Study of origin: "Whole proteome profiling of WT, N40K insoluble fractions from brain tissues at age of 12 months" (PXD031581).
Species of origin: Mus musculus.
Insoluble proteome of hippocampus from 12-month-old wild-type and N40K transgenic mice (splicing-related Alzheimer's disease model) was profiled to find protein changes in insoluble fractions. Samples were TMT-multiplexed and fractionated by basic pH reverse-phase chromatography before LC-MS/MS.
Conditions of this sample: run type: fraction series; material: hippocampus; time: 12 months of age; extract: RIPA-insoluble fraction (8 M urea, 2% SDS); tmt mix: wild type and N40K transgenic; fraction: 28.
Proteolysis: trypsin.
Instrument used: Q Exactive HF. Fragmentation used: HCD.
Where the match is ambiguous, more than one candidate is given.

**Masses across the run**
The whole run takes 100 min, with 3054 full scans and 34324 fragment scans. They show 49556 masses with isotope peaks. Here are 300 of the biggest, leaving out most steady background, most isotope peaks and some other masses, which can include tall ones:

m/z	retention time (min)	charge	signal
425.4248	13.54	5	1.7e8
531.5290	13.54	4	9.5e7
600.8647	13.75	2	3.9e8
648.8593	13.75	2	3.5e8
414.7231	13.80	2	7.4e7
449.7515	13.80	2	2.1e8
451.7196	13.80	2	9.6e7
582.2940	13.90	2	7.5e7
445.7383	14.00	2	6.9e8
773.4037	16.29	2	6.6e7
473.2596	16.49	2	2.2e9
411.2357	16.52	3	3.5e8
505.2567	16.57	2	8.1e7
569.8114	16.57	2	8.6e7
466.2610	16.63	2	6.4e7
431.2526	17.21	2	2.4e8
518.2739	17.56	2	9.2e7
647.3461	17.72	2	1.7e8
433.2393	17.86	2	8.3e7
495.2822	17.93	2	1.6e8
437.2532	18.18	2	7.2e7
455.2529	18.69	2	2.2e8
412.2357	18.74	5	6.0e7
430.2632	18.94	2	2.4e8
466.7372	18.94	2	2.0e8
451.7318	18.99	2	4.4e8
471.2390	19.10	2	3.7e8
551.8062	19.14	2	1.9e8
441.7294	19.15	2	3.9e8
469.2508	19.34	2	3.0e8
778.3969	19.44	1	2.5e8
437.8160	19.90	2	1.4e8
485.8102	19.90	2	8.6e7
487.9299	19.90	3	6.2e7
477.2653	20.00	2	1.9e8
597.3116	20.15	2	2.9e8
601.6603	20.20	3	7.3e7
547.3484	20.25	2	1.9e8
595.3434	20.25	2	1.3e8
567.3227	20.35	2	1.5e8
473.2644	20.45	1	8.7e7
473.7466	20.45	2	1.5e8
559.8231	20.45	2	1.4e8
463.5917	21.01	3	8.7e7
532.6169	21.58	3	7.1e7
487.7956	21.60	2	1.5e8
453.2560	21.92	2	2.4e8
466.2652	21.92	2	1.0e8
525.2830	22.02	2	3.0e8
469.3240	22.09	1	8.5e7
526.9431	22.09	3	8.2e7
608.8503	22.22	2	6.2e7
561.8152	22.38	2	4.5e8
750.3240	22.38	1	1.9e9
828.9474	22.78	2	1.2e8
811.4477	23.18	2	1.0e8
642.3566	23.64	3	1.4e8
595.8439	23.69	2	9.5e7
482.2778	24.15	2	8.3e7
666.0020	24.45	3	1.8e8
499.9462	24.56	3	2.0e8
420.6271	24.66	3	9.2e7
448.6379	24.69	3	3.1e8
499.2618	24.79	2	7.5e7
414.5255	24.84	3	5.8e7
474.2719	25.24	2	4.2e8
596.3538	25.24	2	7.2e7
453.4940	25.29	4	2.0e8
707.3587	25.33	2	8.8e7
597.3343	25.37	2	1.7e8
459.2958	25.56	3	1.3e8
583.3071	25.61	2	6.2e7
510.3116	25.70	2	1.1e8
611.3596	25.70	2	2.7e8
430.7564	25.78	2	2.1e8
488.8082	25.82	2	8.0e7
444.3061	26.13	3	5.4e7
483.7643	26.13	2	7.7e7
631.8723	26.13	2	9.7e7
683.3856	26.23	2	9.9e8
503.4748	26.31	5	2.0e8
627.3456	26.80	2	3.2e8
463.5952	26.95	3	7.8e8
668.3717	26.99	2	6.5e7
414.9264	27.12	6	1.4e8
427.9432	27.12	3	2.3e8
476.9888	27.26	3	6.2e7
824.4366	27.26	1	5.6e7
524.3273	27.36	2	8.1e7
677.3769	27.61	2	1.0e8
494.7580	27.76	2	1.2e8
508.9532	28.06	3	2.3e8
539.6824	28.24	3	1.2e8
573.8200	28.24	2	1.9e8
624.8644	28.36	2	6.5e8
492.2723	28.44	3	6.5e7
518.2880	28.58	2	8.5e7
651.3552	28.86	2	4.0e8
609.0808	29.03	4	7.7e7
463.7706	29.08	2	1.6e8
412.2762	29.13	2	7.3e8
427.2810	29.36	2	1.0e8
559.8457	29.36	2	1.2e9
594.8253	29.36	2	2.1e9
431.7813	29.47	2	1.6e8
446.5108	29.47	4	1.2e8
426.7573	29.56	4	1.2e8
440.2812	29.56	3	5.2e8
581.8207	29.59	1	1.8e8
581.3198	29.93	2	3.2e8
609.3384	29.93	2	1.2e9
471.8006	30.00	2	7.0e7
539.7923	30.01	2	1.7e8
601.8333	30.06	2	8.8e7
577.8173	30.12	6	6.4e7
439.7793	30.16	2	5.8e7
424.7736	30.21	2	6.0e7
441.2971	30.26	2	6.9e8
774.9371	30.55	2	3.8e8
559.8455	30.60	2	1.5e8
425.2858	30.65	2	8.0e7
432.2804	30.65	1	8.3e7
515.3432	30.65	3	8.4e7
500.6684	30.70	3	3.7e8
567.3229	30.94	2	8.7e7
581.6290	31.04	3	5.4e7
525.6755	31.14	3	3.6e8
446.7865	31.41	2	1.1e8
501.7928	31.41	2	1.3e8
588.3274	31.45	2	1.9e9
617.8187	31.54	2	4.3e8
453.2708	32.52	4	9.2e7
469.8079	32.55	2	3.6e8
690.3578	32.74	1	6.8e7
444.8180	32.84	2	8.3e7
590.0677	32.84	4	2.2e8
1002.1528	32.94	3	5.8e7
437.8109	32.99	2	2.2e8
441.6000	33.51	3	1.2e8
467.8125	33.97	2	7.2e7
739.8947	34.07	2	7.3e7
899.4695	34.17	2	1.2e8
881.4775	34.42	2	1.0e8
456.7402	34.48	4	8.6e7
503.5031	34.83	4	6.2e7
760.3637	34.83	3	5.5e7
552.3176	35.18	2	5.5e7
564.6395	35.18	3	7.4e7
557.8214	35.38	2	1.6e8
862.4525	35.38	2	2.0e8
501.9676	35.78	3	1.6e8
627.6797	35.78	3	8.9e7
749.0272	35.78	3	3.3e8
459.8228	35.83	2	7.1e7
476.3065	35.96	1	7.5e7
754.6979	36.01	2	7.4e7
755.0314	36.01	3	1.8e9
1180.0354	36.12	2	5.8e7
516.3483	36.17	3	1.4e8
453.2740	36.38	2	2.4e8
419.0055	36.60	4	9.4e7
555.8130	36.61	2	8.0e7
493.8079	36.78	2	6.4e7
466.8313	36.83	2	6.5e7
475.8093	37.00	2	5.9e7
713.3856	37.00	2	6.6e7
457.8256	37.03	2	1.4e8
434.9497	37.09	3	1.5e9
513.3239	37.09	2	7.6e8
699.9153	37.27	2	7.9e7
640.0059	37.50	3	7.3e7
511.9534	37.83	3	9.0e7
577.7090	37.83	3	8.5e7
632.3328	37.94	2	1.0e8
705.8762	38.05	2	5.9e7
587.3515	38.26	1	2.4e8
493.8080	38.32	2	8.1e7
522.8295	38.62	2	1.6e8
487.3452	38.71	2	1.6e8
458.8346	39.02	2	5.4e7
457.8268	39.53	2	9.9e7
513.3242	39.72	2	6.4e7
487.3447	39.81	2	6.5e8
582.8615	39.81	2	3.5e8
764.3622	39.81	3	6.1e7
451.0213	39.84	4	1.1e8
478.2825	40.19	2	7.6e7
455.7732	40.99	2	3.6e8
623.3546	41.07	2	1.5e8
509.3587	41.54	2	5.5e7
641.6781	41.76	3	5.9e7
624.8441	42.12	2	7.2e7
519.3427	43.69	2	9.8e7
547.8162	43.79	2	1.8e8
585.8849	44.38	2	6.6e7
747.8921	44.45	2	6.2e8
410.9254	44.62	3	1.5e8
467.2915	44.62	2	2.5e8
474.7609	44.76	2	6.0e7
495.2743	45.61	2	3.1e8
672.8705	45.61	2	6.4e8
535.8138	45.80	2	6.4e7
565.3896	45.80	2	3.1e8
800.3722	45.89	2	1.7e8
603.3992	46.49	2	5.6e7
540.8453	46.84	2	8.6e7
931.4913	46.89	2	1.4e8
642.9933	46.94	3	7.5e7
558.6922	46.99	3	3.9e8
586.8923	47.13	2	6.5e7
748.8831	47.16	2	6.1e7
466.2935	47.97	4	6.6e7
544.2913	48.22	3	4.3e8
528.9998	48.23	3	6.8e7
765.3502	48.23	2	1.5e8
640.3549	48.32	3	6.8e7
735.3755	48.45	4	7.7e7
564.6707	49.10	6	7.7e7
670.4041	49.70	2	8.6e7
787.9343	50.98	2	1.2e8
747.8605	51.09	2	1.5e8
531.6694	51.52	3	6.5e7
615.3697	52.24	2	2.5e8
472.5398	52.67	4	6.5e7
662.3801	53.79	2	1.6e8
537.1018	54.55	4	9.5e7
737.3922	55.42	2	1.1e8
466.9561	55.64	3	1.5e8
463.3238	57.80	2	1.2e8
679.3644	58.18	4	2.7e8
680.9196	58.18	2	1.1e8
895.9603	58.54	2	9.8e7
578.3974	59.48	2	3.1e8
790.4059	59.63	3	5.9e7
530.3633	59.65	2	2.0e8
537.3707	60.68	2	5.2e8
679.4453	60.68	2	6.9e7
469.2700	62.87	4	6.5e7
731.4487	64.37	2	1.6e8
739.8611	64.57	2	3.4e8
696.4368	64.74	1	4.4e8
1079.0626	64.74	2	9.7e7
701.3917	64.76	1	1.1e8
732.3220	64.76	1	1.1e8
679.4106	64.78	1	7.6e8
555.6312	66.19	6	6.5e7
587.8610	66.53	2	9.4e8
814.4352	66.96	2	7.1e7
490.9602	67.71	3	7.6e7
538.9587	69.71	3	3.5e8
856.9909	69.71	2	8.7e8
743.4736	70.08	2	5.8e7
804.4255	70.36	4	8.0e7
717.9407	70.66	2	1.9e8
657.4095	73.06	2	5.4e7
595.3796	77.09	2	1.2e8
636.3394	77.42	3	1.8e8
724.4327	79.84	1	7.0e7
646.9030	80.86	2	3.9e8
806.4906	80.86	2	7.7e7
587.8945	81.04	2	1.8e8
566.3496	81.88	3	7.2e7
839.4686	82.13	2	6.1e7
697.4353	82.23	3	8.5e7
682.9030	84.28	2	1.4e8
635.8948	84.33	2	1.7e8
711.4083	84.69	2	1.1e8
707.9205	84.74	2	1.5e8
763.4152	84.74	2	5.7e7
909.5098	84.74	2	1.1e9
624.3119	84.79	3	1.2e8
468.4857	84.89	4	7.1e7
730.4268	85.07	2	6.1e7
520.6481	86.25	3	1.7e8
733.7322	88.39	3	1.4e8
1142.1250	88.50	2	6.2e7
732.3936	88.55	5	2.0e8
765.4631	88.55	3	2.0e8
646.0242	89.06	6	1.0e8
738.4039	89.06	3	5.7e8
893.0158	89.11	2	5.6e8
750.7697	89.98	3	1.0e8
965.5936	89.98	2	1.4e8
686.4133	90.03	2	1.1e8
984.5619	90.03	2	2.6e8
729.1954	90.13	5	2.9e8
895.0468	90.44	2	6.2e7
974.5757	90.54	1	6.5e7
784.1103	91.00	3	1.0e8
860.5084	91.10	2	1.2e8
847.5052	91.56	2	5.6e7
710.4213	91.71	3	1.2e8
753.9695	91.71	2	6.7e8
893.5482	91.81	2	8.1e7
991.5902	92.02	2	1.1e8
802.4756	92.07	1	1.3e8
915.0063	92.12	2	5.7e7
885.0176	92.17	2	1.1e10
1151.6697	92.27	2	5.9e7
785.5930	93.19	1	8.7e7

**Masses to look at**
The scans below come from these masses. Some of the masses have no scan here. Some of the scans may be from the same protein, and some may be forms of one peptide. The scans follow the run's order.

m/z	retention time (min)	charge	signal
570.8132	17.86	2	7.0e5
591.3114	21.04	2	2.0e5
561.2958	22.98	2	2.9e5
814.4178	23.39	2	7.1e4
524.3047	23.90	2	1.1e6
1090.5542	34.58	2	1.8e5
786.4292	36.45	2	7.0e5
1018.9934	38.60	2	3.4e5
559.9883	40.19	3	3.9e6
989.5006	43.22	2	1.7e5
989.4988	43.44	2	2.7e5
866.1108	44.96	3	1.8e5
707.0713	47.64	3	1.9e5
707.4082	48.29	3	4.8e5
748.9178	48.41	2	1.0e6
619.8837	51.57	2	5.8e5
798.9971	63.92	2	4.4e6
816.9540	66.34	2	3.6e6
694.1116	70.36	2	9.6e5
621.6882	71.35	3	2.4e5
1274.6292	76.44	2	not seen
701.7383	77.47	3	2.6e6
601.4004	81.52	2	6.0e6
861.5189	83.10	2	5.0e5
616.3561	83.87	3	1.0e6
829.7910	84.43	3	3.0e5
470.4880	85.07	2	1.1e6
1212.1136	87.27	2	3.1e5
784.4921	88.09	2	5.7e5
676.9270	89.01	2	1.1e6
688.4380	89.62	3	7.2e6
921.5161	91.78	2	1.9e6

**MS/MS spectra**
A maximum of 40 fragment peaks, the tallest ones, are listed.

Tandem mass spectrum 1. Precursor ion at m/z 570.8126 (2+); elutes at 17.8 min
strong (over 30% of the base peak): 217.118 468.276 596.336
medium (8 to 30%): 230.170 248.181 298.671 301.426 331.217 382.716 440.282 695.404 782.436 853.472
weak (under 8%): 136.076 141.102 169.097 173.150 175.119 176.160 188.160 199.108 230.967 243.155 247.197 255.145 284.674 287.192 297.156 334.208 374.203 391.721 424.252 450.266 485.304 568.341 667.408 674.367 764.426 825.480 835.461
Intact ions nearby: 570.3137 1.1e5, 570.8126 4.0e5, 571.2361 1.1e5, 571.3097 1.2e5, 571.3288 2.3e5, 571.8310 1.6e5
Matches:
#1 (+229.16)-THQVSAAPT: confident
Peak labels:
- int AP-CO, 141.102
- int AP, 169.097
- y(2)-H2O, 199.108
- y(2), 217.118
- tag ion, 230.170
- b(1), 331.217
- b(5)-H2O++, 382.716
- b(5)++, 391.721
- a(2), 440.282
- b(2)-H2O, 450.266
- b(2), 468.276
- a(3), 568.341
- b(3), 596.336
- a(4), 667.408
- b(4), 695.404
- b(5)-H2O, 764.426
- b(5), 782.436
- a(6), 825.480
- b(6)-H2O, 835.461
- b(6), 853.472

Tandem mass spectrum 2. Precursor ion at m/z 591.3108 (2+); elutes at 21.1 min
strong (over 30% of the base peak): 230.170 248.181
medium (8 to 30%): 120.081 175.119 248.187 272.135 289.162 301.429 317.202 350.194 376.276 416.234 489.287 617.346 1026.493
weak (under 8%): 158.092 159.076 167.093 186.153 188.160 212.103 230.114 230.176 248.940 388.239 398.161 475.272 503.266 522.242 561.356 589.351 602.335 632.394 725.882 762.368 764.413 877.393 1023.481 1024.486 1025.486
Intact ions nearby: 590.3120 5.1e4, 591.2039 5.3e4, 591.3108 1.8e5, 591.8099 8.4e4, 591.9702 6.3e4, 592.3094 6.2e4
Matches:
#1 (+229.16)-SATQFENR: confident
Peak labels:
- imm(F), 120.081
- y(1)-NH3, 158.092
- y(1), 175.119
- tag ion, 230.170
- y(2)-NH3, 272.135
- y(2), 289.162
- b(1), 317.202
- b(2), 388.239
- b(3), 489.287
- a(4), 589.351
- b(4), 617.346
- b(5), 764.413
Likely also present: (+229.16)-ADSVC(+57.02)DGHAAGQK(+229.16) [z=3] - y(1) 376.276, b(2) 416.234, b(3) 503.266, y(3) 561.356, b(4) 602.335, y(4) 632.394, b(5) 762.368, b(6) 877.393

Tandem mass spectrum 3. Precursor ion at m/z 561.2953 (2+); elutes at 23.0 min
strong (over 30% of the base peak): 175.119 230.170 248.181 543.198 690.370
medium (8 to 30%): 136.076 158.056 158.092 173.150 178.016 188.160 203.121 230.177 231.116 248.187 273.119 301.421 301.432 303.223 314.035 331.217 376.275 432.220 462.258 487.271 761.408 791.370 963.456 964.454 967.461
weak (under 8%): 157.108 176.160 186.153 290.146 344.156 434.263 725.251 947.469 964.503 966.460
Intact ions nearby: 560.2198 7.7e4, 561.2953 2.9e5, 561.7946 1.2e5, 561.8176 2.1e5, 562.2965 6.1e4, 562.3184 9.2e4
Matches:
#1 (+229.16)-TMVEAADR: confident
Peak labels:
- y(1)-H2O, 157.108
- y(1)-NH3, 158.092
- y(1), 175.119
- int MV-CO, 203.121
- tag ion, 230.170
- int MV, 231.116
- y(2)-NH3, 273.119
- y(2), 290.146
- a(1), 303.223
- b(1), 331.217
- y(3)-NH3, 344.156
- y(4), 432.220
- a(2), 434.263
- b(2), 462.258
- b(4), 690.370
- b(5), 761.408
- y(7), 791.370
- b(7), 947.469

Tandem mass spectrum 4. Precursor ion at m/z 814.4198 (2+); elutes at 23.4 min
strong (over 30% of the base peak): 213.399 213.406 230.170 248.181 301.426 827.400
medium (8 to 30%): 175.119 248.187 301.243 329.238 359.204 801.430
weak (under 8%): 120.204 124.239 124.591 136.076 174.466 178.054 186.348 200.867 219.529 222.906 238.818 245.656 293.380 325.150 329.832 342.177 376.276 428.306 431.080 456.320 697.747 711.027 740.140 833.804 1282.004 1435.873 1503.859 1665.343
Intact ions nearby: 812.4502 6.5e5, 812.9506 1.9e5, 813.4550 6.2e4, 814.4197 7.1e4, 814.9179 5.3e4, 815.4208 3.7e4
Matches: not identified

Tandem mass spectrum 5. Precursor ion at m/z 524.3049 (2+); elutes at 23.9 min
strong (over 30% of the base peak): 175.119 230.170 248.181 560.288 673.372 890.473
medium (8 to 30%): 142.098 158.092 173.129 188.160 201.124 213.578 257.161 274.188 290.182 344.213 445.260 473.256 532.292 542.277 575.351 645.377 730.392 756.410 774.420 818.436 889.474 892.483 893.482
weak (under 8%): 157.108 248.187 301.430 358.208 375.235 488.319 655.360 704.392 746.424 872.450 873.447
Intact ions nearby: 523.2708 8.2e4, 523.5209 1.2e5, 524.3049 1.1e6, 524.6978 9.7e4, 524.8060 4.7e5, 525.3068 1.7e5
Matches:
#1 (+229.16)-NESLTVR: confident
Peak labels:
- y(1)-H2O, 157.108
- y(1)-NH3, 158.092
- int SL-CO, 173.129
- y(1), 175.119
- int SL, 201.124
- tag ion, 230.170
- y(2)-NH3, 257.161
- y(2), 274.188
- b(1), 344.213
- y(3)-NH3, 358.208
- y(3), 375.235
- a(2), 445.260
- b(2), 473.256
- y(4), 488.319
- a(3), 532.292
- b(3)-H2O, 542.277
- b(3), 560.288
- y(5), 575.351
- a(4), 645.377
- b(4)-H2O, 655.360
- b(4), 673.372
- y(6), 704.392
- a(5), 746.424
- b(5)-H2O, 756.410
- b(5), 774.420

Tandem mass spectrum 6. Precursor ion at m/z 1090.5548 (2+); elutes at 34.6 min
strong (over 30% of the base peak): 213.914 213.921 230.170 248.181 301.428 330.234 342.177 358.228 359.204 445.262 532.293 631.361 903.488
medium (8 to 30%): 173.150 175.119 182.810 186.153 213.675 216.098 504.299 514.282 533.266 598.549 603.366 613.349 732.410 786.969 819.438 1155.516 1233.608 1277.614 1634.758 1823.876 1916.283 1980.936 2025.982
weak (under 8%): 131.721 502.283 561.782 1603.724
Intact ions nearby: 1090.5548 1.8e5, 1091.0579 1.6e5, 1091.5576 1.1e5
Matches:
#1 (+229.16)-QSSVTSQSQDVASLSSPSR: confident
Peak labels:
- y(1), 175.119
- int SQ, 216.098
- tag ion, 230.170
- a(1), 330.234
- y(3)-NH3, 342.177
- b(1), 358.228
- y(3), 359.204
- b(2), 445.262
- a(3), 504.299
- b(3)-H2O, 514.282
- b(3), 532.293
- y(5), 533.266
- a(4), 603.366
- b(4)-H2O, 613.349
- b(4), 631.361
- b(5), 732.410
- b(6), 819.438
- y(9), 903.488
- y(12), 1233.608
- b(10), 1277.614

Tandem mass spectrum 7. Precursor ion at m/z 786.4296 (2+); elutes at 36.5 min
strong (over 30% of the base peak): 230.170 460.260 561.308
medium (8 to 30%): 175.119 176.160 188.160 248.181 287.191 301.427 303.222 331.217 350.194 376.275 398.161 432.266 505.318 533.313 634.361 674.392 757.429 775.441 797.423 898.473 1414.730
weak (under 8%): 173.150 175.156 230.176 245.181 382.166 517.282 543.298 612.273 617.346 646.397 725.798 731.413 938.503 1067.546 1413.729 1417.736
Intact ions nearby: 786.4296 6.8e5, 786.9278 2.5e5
Matches:
#1 (+229.16)-TETITYEEK(+229.16): confident
Peak labels:
- tag ion, 230.170
- a(1), 303.222
- b(1), 331.217
- y(1), 376.275
- a(2), 432.266
- b(2), 460.260
- y(2), 505.318
- a(3), 533.313
- b(3)-H2O, 543.298
- b(3), 561.308
- y(3), 634.361
- a(4), 646.397
- b(4), 674.392
- b(5)-H2O, 757.429
- b(5), 775.441
- y(4), 797.423
- y(5), 898.473
- b(6), 938.503
- b(7), 1067.546

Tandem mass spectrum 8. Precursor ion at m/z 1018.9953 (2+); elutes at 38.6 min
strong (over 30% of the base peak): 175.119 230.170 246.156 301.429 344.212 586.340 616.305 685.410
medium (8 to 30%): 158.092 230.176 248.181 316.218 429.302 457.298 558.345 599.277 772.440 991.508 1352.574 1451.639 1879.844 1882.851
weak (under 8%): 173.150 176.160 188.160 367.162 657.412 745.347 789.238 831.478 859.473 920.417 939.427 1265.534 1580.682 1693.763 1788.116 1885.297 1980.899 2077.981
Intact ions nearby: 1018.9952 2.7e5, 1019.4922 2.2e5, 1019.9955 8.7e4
Matches:
#1 (+229.16)-NLEVSSC(+57.02)VSSEGPSEAR: confident
Peak labels:
- y(1)-NH3, 158.092
- y(1), 175.119
- tag ion, 230.170
- y(2), 246.156
- a(1), 316.218
- b(1), 344.212
- a(2), 429.302
- b(2), 457.298
- a(3), 558.345
- b(3), 586.340
- y(6)-NH3, 599.277
- y(6), 616.305
- a(4), 657.412
- b(4), 685.410
- y(7), 745.347
- b(5), 772.440
- a(6), 831.478
- b(6), 859.473
- y(12), 1265.534
- y(13), 1352.574
- y(14), 1451.639
- y(15), 1580.682
- y(16), 1693.763

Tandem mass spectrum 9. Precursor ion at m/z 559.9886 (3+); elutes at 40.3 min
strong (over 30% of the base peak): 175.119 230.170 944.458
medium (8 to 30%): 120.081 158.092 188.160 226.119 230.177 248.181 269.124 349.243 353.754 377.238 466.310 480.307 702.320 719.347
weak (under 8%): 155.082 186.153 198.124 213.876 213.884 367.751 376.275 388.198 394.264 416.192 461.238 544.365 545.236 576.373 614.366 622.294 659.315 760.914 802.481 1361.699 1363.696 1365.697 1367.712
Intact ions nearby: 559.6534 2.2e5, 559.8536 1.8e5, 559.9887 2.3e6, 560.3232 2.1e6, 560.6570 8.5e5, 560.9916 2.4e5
Matches:
#1 (+229.16)-FK(+229.16)PQPGNFER: confident
Peak labels:
- imm(F), 120.081
- int PG, 155.082
- y(1)-NH3, 158.092
- y(1), 175.119
- y(3)++, 226.119
- tag ion, 230.170
- int PGN, 269.124
- a(1), 349.243
- b(2)++, 367.751
- b(1), 377.238
- int PGNF, 416.192
- b(4)++, 480.307
- int PGNFE, 545.236
- b(7)++, 614.366
- y(5), 622.294
- y(6)-NH3, 702.320
- y(6), 719.347
- y(8), 944.458

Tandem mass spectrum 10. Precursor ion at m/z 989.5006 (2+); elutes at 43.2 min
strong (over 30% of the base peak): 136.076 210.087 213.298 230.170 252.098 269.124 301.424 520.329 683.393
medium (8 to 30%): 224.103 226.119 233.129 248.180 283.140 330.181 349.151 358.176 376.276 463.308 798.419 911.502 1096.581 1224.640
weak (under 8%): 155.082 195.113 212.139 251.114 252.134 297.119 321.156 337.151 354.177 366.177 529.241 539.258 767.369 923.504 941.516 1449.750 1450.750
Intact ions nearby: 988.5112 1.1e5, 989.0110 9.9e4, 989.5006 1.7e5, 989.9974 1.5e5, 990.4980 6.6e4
Matches:
#1 NGPPYPQGAGQLDYGSK(+229.16): confident
Peak labels:
- imm(Y), 136.076
- int GP, 155.082
- int PP, 195.113
- int PQ, 226.119
- tag ion, 230.170
- b(3)-H2O, 251.114
- b(3)-NH3, 252.098
- int GPP, 252.134
- b(3), 269.124
- int PQG, 283.140
- b(4)-NH3, 349.151
- int PQGA, 354.177
- int PPY, 358.176
- b(4), 366.177
- y(1), 376.276
- y(2), 463.308
- y(3), 520.329
- b(5), 529.241
- int PQGAGQ, 539.258
- y(4), 683.393
- y(5), 798.419
- y(6), 911.502
- y(8), 1096.581
- y(10), 1224.640
- y(12), 1449.750
- y(12) iso1, 1450.750

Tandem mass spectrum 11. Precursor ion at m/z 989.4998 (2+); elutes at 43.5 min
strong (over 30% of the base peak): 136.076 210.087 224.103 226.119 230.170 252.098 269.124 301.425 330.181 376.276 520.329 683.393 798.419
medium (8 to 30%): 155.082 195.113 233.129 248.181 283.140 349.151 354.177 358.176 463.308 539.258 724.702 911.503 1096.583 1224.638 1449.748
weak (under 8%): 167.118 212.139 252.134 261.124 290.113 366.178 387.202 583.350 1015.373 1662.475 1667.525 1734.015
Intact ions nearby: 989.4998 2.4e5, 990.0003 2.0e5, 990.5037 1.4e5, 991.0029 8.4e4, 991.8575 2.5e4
Same precursor as scan 10 and at about the same time. The peaks in common include scan 10's y(2), y(3), y(4), y(5), y(6), y(8), y(10) and y(12).
Matches:
#1 NGPPYPQGAGQLDYGSK(+229.16): confident
Peak labels:
- imm(Y), 136.076
- int GP, 155.082
- int PP-CO, 167.118
- int PP, 195.113
- int PQ, 226.119
- tag ion, 230.170
- int PY-CO, 233.129
- b(3)-NH3, 252.098
- int GPP, 252.134
- int PY, 261.124
- b(3), 269.124
- int PQG, 283.140
- b(4)-NH3, 349.151
- int PQGA, 354.177
- int PPY, 358.176
- b(4), 366.178
- y(1), 376.276
- y(2), 463.308
- y(3), 520.329
- int PQGAGQ, 539.258
- y(4), 683.393
- y(5), 798.419
- y(6), 911.503
- y(8), 1096.583
- y(10), 1224.638
- y(12), 1449.748

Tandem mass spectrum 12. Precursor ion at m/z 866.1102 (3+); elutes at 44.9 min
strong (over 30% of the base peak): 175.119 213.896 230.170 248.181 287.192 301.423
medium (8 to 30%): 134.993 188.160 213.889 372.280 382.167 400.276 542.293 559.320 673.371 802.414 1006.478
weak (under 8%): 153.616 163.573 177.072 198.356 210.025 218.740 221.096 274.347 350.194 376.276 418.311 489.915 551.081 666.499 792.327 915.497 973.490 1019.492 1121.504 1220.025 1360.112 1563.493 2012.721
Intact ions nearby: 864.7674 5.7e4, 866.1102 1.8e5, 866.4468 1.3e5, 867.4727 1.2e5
Matches:
#1 (+229.16)-GISADEISK(+229.16)DDSEGSSPSSLR selected as M+1: confident
Peak labels:
- y(1), 175.119
- tag ion, 230.170
- b(1), 287.192
- a(2), 372.280
- b(2), 400.276
- y(5)-NH3, 542.293
- y(5), 559.320
- b(5), 673.371
- b(6), 802.414
- b(7), 915.497
- y(10), 1006.478
- y(17)++, 1019.492
- y(11), 1121.504

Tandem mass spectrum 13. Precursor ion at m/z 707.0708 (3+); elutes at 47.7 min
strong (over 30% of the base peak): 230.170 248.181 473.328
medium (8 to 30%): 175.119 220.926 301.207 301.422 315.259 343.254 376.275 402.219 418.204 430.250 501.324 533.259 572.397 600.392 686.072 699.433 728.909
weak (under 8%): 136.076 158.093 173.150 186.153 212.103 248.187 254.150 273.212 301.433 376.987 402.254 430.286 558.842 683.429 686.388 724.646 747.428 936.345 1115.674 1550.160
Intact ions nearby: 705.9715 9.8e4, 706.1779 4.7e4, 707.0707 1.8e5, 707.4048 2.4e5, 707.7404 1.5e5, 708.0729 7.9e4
Matches:
#1 (+229.16)-ISAVM(+15.99)QEGAASLSRPK(+229.16): confident
Peak labels:
- tag ion, 230.170
- a(1), 315.259
- b(1), 343.254
- y(1), 376.275
- b(2), 430.286
- y(2), 473.328
- b(3), 501.324
- a(4), 572.397
- b(4), 600.392
- b(5)-CH4SO, 683.429
- y(4)-NH3, 699.433
- b(5), 747.428
- y(9), 1115.674

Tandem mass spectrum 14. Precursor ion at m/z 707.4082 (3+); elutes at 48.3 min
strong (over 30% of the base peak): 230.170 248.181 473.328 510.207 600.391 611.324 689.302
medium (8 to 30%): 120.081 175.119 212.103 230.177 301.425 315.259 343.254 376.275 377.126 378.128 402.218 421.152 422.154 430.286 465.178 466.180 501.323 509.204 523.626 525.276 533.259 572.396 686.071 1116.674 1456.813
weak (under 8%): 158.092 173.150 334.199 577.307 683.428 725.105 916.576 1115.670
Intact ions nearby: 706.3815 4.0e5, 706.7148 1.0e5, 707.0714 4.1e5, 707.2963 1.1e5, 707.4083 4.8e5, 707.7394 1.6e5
Matches:
#1 (+229.16)-ISAVM(+15.99)QEGAASLSRPK(+229.16) selected as M+1: confident
Peak labels:
- tag ion, 230.170
- a(1), 315.259
- b(1), 343.254
- y(1), 376.275
- b(2), 430.286
- y(2), 473.328
- b(3), 501.323
- a(4), 572.396
- b(4), 600.391
- b(5)-CH4SO, 683.428
- y(6), 916.576
- y(9), 1115.670
- y(9) iso1, 1116.674

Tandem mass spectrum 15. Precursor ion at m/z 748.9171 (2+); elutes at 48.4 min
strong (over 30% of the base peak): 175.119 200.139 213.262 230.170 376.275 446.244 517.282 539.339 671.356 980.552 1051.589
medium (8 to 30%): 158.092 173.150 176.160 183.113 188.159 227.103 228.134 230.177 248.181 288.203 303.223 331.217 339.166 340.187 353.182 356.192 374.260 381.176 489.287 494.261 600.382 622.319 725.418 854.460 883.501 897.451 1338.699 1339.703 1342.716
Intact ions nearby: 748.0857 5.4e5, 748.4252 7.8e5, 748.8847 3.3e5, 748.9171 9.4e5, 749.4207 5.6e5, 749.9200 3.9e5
Matches:
#1 (+229.16)-TDAPGPELQALR: confident
Peak labels:
- y(1)-NH3, 158.092
- y(1), 175.119
- int PE, 227.103
- tag ion, 230.170
- y(2), 288.203
- a(1), 303.223
- b(1), 331.217
- int PEL, 340.187
- int PGPE, 381.176
- b(2), 446.244
- a(3), 489.287
- int PGPEL, 494.261
- b(3), 517.282
- y(5), 600.382
- int PGPELQ, 622.319
- b(5), 671.356
- y(8), 883.501
- b(7), 897.451
- y(9), 980.552
- y(10), 1051.589

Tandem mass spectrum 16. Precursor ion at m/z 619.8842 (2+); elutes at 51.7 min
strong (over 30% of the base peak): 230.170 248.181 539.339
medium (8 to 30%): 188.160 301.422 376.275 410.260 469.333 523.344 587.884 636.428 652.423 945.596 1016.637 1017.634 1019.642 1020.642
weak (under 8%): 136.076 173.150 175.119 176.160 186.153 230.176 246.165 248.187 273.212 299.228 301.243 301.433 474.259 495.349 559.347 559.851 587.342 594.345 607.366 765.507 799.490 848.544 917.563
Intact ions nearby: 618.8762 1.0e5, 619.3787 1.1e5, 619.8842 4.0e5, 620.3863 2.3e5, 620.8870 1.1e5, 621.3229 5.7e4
Matches: unassigned

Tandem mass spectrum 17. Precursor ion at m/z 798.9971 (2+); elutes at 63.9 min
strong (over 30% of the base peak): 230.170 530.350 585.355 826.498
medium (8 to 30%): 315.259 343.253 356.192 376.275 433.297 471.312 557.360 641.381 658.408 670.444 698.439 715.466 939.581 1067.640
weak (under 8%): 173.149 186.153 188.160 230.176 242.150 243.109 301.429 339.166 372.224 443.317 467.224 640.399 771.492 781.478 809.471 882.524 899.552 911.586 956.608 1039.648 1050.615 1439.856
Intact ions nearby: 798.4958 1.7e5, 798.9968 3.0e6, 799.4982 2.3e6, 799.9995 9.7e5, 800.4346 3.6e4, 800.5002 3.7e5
Matches:
#1 (+229.16)-LQNLQLQPGK(+229.16): confident
Peak labels:
- tag ion, 230.170
- int LQ, 242.150
- int QN, 243.109
- a(1), 315.259
- b(1), 343.253
- int QNL, 356.192
- y(1), 376.275
- y(2), 433.297
- a(2), 443.317
- b(2), 471.312
- y(3), 530.350
- a(3), 557.360
- b(3), 585.355
- y(4)-H2O, 640.399
- y(4)-NH3, 641.381
- y(4), 658.408
- a(4), 670.444
- b(4), 698.439
- y(5), 771.492
- b(5)-NH3, 809.471
- b(5), 826.498
- y(6)-NH3, 882.524
- y(6), 899.552
- a(6), 911.586
- b(6), 939.581
- a(7), 1039.648
- b(7)-NH3, 1050.615
- b(7), 1067.640

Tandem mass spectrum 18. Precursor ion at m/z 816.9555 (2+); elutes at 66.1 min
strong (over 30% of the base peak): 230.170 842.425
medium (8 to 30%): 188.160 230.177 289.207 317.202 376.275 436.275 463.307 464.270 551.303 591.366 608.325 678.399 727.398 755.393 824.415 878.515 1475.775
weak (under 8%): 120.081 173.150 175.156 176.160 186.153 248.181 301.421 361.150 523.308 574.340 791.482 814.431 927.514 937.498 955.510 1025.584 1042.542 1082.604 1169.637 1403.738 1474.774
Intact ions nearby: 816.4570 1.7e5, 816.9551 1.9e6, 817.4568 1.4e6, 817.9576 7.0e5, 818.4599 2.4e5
Matches:
#1 (+229.16)-SFSGFSISQSK(+229.16): confident
Peak labels:
- imm(F), 120.081
- tag ion, 230.170
- a(1), 289.207
- b(1), 317.202
- y(1), 376.275
- a(2), 436.275
- y(2), 463.307
- b(2), 464.270
- a(3), 523.308
- b(3), 551.303
- y(3)-NH3, 574.340
- y(3), 591.366
- b(4), 608.325
- y(4), 678.399
- a(5), 727.398
- b(5), 755.393
- y(5), 791.482
- a(6), 814.431
- b(6)-H2O, 824.415
- b(6), 842.425
- y(6), 878.515
- a(7), 927.514
- b(7)-H2O, 937.498
- b(7), 955.510
- y(7), 1025.584
- b(8), 1042.542
- y(8), 1082.604
- y(9), 1169.637

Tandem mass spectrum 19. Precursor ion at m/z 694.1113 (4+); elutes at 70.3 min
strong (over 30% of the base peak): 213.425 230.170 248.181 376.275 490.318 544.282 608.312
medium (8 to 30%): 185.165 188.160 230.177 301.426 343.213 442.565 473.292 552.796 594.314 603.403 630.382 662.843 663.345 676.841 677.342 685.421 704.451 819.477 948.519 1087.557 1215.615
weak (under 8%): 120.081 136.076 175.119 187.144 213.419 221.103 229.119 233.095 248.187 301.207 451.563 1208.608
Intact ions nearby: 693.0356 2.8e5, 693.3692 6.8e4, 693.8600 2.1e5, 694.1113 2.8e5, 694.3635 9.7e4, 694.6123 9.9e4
Matches:
#1 (+229.16)-ARLDSAEDQHLVEMEDTLNK(+229.16) selected as M+1: confident
Peak labels:
- int LD, 229.119
- tag ion, 230.170
- b(1), 301.207
- b(4)++, 343.213
- y(1), 376.275
- b(10)+++, 451.563
- y(2)-NH3, 473.292
- y(2), 490.318
- b(8)++, 544.282
- y(3), 603.403
- b(9)++, 608.312
- b(10)++, 676.841
- b(10)++ iso1, 677.342
- b(4), 685.421
- y(4), 704.451
- y(5), 819.477
- y(6), 948.519
- b(8), 1087.557
- y(8), 1208.608
- b(9), 1215.615

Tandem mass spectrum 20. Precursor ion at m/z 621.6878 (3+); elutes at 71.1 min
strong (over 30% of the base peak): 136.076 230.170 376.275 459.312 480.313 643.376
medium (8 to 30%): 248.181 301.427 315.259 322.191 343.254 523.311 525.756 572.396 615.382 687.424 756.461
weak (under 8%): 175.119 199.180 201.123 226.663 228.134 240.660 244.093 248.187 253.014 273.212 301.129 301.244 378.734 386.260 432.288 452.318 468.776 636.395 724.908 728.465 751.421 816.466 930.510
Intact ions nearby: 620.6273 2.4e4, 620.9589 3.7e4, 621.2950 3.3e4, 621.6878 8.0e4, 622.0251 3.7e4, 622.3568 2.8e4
Matches:
#1 (+229.16)-IHYLLNEDIM(+15.99)K(+229.16): confident
Peak labels:
- imm(Y), 136.076
- int LN, 228.134
- tag ion, 230.170
- b(2)++, 240.660
- int NE, 244.093
- int HY, 301.129
- a(1), 315.259
- b(3)++, 322.191
- b(1), 343.254
- y(1), 376.275
- b(4)++, 378.734
- a(2), 452.318
- y(2)-CH4SO, 459.312
- b(2), 480.313
- y(2), 523.311
- y(3)-CH4SO, 572.396
- a(3), 615.382
- y(3), 636.395
- b(3), 643.376
- y(4)-CH4SO, 687.424
- a(4), 728.465
- y(4), 751.421
- b(4), 756.461
- y(5)-CH4SO, 816.466
- y(6)-CH4SO, 930.510

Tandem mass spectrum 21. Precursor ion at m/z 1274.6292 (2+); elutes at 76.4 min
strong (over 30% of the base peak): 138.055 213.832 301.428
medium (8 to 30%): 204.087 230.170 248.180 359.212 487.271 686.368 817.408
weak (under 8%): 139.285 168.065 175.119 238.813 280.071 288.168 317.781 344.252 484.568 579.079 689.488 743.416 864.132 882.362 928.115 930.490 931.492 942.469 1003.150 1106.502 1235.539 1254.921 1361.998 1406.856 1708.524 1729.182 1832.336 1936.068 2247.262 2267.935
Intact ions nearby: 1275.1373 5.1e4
Matches:
#1 (+229.16)-EQAQMLQTMQEQEQAAQGLR selected as M+1: probable
Peak labels:
- y(1), 175.119
- tag ion, 230.170
- b(1), 359.212
- b(2), 487.271
- b(4), 686.368
- y(7), 743.416
- b(5), 817.408
- b(6), 930.490
- b(6) iso1, 931.492

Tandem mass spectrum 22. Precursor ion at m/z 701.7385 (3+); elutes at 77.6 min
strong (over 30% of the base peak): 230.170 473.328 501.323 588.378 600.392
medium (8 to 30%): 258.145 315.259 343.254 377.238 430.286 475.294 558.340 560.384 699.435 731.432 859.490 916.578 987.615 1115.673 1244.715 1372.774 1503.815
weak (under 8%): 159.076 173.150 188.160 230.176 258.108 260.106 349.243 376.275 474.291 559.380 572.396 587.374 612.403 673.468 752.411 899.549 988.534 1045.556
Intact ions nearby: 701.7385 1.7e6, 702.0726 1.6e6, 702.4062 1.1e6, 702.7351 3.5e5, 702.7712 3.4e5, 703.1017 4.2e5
Relative to scan 13, this peptide measures about 16.00 Da lighter. The peaks in common include that scan's b(1), b(2), b(3), b(4), y(1), y(2) and y(9). Moved by the same mass: that scan's b(5) to 731.432.
Matches:
#1 (+229.16)-ISAVMQEGAASLSRPK(+229.16): confident
Peak labels:
- int SA, 159.076
- tag ion, 230.170
- int QE, 258.108
- int SAV, 258.145
- int MQ, 260.106
- a(1), 315.259
- b(1), 343.254
- y(1), 376.275
- b(2), 430.286
- y(2), 473.328
- b(3), 501.323
- y(9)++, 558.340
- a(4), 572.396
- b(4), 600.392
- y(3)-NH3, 612.403
- y(4)-NH3, 699.435
- b(5), 731.432
- y(12)++, 752.411
- b(6), 859.490
- y(6)-NH3, 899.549
- y(6), 916.578
- y(7), 987.615
- b(7), 988.534
- b(8), 1045.556
- y(9), 1115.673
- y(10), 1244.715
- y(11), 1372.774
- y(12), 1503.815

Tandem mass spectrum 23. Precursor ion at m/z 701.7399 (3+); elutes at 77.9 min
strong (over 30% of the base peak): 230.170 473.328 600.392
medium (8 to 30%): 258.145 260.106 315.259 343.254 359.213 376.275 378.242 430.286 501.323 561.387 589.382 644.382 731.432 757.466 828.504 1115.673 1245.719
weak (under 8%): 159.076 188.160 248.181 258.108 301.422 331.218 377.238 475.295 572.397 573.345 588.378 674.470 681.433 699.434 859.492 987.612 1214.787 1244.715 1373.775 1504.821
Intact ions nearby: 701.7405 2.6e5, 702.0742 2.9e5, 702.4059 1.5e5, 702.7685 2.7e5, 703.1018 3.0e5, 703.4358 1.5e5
Same precursor as scan 22 and at about the same time. Shared peaks include scan 22's b(4), b(5), b(6), y(1), y(2), y(7), y(9) and y(10).
Matches:
#1 (+229.16)-ISAVMQEGAASLSRPK(+229.16): confident
Peak labels:
- int SA, 159.076
- tag ion, 230.170
- int QE, 258.108
- int SAV, 258.145
- int MQ, 260.106
- a(1), 315.259
- b(1), 343.254
- y(1), 376.275
- b(2), 430.286
- y(2), 473.328
- b(3), 501.323
- a(4), 572.397
- b(4), 600.392
- y(4)-NH3, 699.434
- b(5), 731.432
- b(6), 859.492
- y(7), 987.612
- y(9), 1115.673
- y(10), 1244.715
- y(10) iso1, 1245.719

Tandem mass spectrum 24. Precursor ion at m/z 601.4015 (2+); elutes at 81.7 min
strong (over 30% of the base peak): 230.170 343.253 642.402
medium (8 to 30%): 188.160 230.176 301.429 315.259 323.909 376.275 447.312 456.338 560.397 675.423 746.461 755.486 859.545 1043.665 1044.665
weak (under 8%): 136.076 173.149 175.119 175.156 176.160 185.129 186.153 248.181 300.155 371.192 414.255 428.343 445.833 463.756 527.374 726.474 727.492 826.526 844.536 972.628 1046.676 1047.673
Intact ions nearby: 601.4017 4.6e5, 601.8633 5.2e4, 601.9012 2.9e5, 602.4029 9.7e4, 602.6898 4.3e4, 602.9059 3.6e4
Matches:
#1 (+229.16)-LLADLAK(+229.16): confident
Peak labels:
- int LA, 185.129
- tag ion, 230.170
- int LAD, 300.155
- a(1), 315.259
- b(1), 343.253
- int ADLA, 371.192
- y(1), 376.275
- a(2), 428.343
- y(2), 447.312
- b(2), 456.338
- b(3), 527.374
- y(3), 560.397
- b(4), 642.402
- y(4), 675.423
- a(5), 727.492
- y(5), 746.461
- b(5), 755.486
- b(6), 826.526
- y(6), 859.545

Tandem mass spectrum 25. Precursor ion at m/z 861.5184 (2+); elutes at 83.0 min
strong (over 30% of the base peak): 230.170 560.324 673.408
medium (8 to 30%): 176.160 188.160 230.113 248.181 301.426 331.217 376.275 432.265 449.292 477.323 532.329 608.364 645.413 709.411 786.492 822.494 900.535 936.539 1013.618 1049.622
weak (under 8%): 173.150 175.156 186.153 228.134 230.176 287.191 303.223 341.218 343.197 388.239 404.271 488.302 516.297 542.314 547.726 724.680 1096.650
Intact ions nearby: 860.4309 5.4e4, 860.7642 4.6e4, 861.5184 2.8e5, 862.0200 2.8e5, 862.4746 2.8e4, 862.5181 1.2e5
Matches:
#1 (+229.16)-TTQIINITMTK(+229.16): confident
Peak labels:
- int IN, 228.134
- int TQ, 230.113
- tag ion, 230.170
- a(1), 303.223
- b(1), 331.217
- int IIN, 341.218
- int TQI, 343.197
- y(1), 376.275
- a(2), 404.271
- b(2), 432.265
- y(2), 477.323
- a(3), 532.329
- b(3)-H2O, 542.314
- b(3), 560.324
- y(3), 608.364
- a(4), 645.413
- b(4), 673.408
- y(4), 709.411
- b(5), 786.492
- y(5), 822.494
- b(6), 900.535
- y(6), 936.539
- b(7), 1013.618
- y(7), 1049.622
- b(8)-H2O, 1096.650

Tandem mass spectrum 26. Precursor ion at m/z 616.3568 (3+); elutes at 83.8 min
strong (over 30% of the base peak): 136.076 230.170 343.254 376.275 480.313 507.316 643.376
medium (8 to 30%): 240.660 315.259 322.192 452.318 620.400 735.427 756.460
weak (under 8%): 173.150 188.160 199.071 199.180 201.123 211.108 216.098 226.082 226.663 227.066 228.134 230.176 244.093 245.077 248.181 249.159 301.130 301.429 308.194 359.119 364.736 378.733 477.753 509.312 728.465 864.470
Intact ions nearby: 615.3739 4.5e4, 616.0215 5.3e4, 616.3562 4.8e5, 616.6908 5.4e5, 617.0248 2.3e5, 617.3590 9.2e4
Against scan 20, this peptide measures about 15.99 Da lighter. Recurring here: scan 20's b(1), b(2), b(2)++, b(3), b(3)++, b(4), b(4)++ and y(1). Shifted by that mass: that scan's y(2) to 507.316, y(3) to 620.400, y(4) to 735.427.
Matches:
#1 (+229.16)-IHYLLNEDIMK(+229.16): confident
Peak labels:
- imm(Y), 136.076
- int NE-CO, 216.098
- int NE-H2O, 226.082
- int ED-H2O, 227.066
- int LN, 228.134
- tag ion, 230.170
- b(2)++, 240.660
- int NE, 244.093
- int ED, 245.077
- int HY, 301.130
- a(1), 315.259
- b(3)++, 322.192
- b(1), 343.254
- int NED, 359.119
- y(1), 376.275
- b(4)++, 378.733
- a(2), 452.318
- b(2), 480.313
- y(2), 507.316
- y(3), 620.400
- b(3), 643.376
- a(4), 728.465
- y(4), 735.427
- b(4), 756.460
- y(5), 864.470

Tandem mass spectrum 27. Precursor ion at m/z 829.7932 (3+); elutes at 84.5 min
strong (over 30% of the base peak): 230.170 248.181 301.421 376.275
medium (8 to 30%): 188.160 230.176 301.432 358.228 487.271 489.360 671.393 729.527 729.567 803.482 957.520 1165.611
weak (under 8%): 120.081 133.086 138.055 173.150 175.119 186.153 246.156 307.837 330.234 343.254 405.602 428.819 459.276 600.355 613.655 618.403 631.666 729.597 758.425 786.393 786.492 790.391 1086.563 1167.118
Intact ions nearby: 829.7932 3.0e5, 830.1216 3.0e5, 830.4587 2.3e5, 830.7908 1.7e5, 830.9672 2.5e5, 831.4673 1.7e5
Matches:
#1 (+229.16)-QELASQAERAEELGQELK(+229.16): probable
Peak labels:
- tag ion, 230.170
- a(1), 330.234
- b(1), 358.228
- y(1), 376.275
- a(2), 459.276
- b(2), 487.271
- y(2), 489.360
- b(3), 600.355
- y(3), 618.403
- b(4), 671.393
- b(5), 758.425
- b(12)++, 786.393
- y(5), 803.482
- b(7), 957.520
- b(8), 1086.563

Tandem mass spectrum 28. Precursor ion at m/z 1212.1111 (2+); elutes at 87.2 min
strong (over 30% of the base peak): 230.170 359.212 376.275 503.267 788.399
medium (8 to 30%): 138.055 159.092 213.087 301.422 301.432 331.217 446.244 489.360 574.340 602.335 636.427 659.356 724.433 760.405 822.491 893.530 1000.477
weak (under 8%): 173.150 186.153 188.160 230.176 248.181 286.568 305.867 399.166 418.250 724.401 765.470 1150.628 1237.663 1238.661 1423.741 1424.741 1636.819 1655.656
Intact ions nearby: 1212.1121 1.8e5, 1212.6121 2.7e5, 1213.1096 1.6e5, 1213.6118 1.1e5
Matches:
#1 (+229.16)-ESGVGEPDWSGAEAGEFLK(+229.16): confident
Peak labels:
- imm(W), 159.092
- int PD, 213.087
- tag ion, 230.170
- a(1), 331.217
- b(1), 359.212
- y(1), 376.275
- int PDW, 399.166
- a(2), 418.250
- b(2), 446.244
- y(2), 489.360
- b(3), 503.267
- a(4), 574.340
- b(4), 602.335
- y(3), 636.427
- b(5), 659.356
- a(6), 760.405
- y(4), 765.470
- b(6), 788.399
- y(5), 822.491
- y(6), 893.530
- b(8), 1000.477
- y(9), 1150.628
- y(10), 1237.663
- y(11), 1423.741
- y(11) iso1, 1424.741

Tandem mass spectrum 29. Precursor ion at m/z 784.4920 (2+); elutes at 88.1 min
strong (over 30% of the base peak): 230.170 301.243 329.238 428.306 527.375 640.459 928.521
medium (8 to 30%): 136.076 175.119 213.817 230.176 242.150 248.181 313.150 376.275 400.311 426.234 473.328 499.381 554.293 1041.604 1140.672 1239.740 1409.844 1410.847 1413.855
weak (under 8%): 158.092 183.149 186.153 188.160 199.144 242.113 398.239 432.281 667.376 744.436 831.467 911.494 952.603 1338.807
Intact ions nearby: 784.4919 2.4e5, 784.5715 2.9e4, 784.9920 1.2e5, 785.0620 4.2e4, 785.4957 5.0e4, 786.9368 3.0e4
Matches:
#1 (+229.16)-VVVLPSGALQISR: confident
Peak labels:
- y(1)-NH3, 158.092
- y(1), 175.119
- int VV, 199.144
- tag ion, 230.170
- int PSG, 242.113
- int LQ, 242.150
- a(1), 301.243
- int PSGA, 313.150
- b(1), 329.238
- a(2), 400.311
- int PSGAL, 426.234
- b(2), 428.306
- a(3), 499.381
- b(3), 527.375
- int PSGALQ, 554.293
- b(4), 640.459
- y(7), 744.436
- y(8), 831.467
- y(9)-NH3, 911.494
- y(9), 928.521
- b(8), 952.603
- y(10), 1041.604
- y(11), 1140.672
- y(12), 1239.740

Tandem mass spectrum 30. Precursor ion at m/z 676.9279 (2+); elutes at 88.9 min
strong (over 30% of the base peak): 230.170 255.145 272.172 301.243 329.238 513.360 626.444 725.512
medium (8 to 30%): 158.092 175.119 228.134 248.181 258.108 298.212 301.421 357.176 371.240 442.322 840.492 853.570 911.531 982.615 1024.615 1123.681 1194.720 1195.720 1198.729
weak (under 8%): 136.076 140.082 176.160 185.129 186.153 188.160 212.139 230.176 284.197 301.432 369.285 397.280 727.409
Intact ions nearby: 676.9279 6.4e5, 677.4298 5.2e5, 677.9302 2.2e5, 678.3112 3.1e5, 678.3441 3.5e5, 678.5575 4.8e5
Matches:
#1 (+229.16)-VLALVQEVPR: confident
Peak labels:
- y(1)-NH3, 158.092
- y(1), 175.119
- int LA, 185.129
- int VQ, 228.134
- tag ion, 230.170
- y(2)-NH3, 255.145
- int QE, 258.108
- y(2), 272.172
- int ALV, 284.197
- int LAL, 298.212
- a(1), 301.243
- b(1), 329.238
- int VQE, 357.176
- y(3), 371.240
- int LALV, 397.280
- b(2), 442.322
- b(3), 513.360
- b(4), 626.444
- b(5), 725.512
- y(6), 727.409
- y(7), 840.492
- b(6), 853.570
- y(8), 911.531
- b(7), 982.615
- y(9), 1024.615

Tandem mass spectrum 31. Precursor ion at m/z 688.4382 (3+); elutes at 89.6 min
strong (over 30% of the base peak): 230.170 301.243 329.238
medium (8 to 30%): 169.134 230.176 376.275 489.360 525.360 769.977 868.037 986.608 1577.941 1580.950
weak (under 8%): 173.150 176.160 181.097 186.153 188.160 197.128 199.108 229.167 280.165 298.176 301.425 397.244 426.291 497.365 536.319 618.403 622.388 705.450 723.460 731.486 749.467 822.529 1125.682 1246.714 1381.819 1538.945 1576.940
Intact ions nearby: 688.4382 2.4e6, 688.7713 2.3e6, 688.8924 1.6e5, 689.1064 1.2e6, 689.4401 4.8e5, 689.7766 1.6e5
Matches:
#1 (+229.16)-VPVPTVVRPSALELK(+229.16): confident
Peak labels:
- int PV-CO, 169.134
- int PT-H2O, 181.097
- int PV, 197.128
- int PT, 199.108
- tag ion, 230.170
- int VPT-H2O, 280.165
- int VPT, 298.176
- a(1), 301.243
- b(1), 329.238
- y(1), 376.275
- int VPTV, 397.244
- b(2), 426.291
- y(2), 489.360
- a(3), 497.365
- b(3), 525.360
- y(3), 618.403
- b(10)-H2O++, 622.388
- b(5)-H2O, 705.450
- b(5), 723.460
- y(4), 731.486
- y(12)++, 769.977
- b(6), 822.529
- y(14)++, 868.037
- y(7), 986.608
- y(8)-NH3, 1125.682
- y(12), 1538.945

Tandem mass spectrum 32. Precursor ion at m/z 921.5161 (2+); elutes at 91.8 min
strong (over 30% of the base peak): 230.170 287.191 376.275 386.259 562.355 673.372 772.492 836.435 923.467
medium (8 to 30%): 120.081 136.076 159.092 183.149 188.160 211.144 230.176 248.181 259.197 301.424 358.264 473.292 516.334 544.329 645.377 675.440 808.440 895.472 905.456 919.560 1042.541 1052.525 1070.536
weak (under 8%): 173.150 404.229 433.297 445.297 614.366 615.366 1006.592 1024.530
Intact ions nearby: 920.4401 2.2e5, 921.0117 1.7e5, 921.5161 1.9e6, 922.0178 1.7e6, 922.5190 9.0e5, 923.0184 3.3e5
Matches:
#1 (+229.16)-GVSAEYSFPLWK(+229.16): confident
Peak labels:
- imm(F), 120.081
- imm(Y), 136.076
- imm(W), 159.092
- int PL-CO, 183.149
- int PL, 211.144
- tag ion, 230.170
- a(1), 259.197
- b(1), 287.191
- a(2), 358.264
- y(1), 376.275
- b(2), 386.259
- a(3), 445.297
- b(3), 473.292
- a(4), 516.334
- b(4), 544.329
- y(2), 562.355
- a(5), 645.377
- b(5), 673.372
- y(3), 675.440
- y(4), 772.492
- a(6), 808.440
- b(6), 836.435
- a(7), 895.472
- b(7)-H2O, 905.456
- y(5), 919.560
- b(7), 923.467
- y(6), 1006.592
- a(8), 1042.541
- b(8)-H2O, 1052.525
- b(8), 1070.536

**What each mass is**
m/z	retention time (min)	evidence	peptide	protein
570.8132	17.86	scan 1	(+229.16)-THQVSAAPT	Scp2
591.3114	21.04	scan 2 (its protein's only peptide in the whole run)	(+229.16)-SATQFENR	Mkrn3 (rests on one peptide)
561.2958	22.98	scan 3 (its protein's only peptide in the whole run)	(+229.16)-TMVEAADR	Clip1 (rests on one peptide)
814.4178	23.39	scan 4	not assigned	-
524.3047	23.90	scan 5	(+229.16)-NESLTVR	Numa1
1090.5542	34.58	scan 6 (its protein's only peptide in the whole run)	(+229.16)-QSSVTSQSQDVASLSSPSR	Atp2b2 (rests on one peptide)
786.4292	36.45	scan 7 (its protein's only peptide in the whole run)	(+229.16)-TETITYEEK(+229.16)	Trak1 (rests on one peptide)
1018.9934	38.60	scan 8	(+229.16)-NLEVSSC(+57.02)VSSEGPSEAR	Tnks1bp1
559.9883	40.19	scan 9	(+229.16)-FK(+229.16)PQPGNFER	Samm50
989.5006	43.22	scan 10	NGPPYPQGAGQLDYGSK(+229.16)	Arhgap32
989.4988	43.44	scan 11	NGPPYPQGAGQLDYGSK(+229.16)	Arhgap32
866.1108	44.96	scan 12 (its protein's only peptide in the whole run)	(+229.16)-GISADEISK(+229.16)DDSEGSSPSSLR selected as M+1	Cep350 (rests on one peptide)
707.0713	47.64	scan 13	(+229.16)-ISAVM(+15.99)QEGAASLSRPK(+229.16)	Arhgap32
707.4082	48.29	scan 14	(+229.16)-ISAVM(+15.99)QEGAASLSRPK(+229.16) selected as M+1	Arhgap32
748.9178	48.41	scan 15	(+229.16)-TDAPGPELQALR	Numa1
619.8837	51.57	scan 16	not assigned	-
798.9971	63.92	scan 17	(+229.16)-LQNLQLQPGK(+229.16)	Scp2
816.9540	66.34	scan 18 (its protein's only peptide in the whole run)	(+229.16)-SFSGFSISQSK(+229.16)	Kcnq2 (or a close relative) (rests on one peptide)
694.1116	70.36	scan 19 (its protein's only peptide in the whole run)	(+229.16)-ARLDSAEDQHLVEMEDTLNK(+229.16) selected as M+1	Clip1 (rests on one peptide)
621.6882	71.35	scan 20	(+229.16)-IHYLLNEDIM(+15.99)K(+229.16)	Pzp
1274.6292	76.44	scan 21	(+229.16)-EQAQMLQTMQEQEQAAQGLR selected as M+1	Numa1
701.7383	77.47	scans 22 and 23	(+229.16)-ISAVMQEGAASLSRPK(+229.16)	Arhgap32
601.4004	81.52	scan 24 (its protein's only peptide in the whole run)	(+229.16)-LLADLAK(+229.16)	Nmral1 (rests on one peptide)
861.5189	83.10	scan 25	(+229.16)-TTQIINITMTK(+229.16)	Numa1
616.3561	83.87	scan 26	(+229.16)-IHYLLNEDIMK(+229.16)	Pzp
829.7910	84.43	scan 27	(+229.16)-QELASQAERAEELGQELK(+229.16)	Numa1
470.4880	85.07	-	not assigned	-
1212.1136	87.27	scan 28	(+229.16)-ESGVGEPDWSGAEAGEFLK(+229.16)	Tnks1bp1
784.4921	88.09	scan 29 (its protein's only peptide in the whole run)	(+229.16)-VVVLPSGALQISR	Dcc (rests on one peptide)
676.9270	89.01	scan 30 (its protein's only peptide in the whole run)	(+229.16)-VLALVQEVPR	Pik3r4 (rests on one peptide)
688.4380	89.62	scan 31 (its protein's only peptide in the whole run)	(+229.16)-VPVPTVVRPSALELK(+229.16)	Fmnl1 (rests on one peptide)
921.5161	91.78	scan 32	(+229.16)-GVSAEYSFPLWK(+229.16)	Samm50

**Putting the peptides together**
- Scans 1 and 17: 2 peptides of Sterol carrier protein 2 (Scp2, P32020). These scans cover residues 416-424 and 535-544 of its 547 residues.
- Scans 3 and 19: 2 peptides of CAP-Gly domain-containing linker protein 1 (Clip1, Q922J3). These scans cover residues 414-421 and 668-687 of its 1391 residues.
- Scans 5, 15, 21, 25 and 27: 5 peptides of Nuclear mitotic apparatus protein 1 (Numa1, E9Q7G0). These scans cover residues 283-289, 525-544, 1111-1122, 1309-1326 and 1793-1803 of its 2094 residues.
- Scans 8 and 28: 2 peptides of 182 kDa tankyrase-1-binding protein (Tnks1bp1, P58871). These scans cover residues 1162-1178 and 1245-1263 of its 1720 residues.
- Scans 9 and 32: 2 peptides of Sorting and assembly machinery component 50 homolog (Samm50, Q8BGH2). These scans cover residues 177-186 and 210-221 of its 469 residues.
- Scans 10, 11, 13, 14, 22 and 23: 2 peptides of Rho GTPase-activating protein 32 (Arhgap32, Q811P8). These scans cover residues 571-586 and 1896-1912 of its 2089 residues.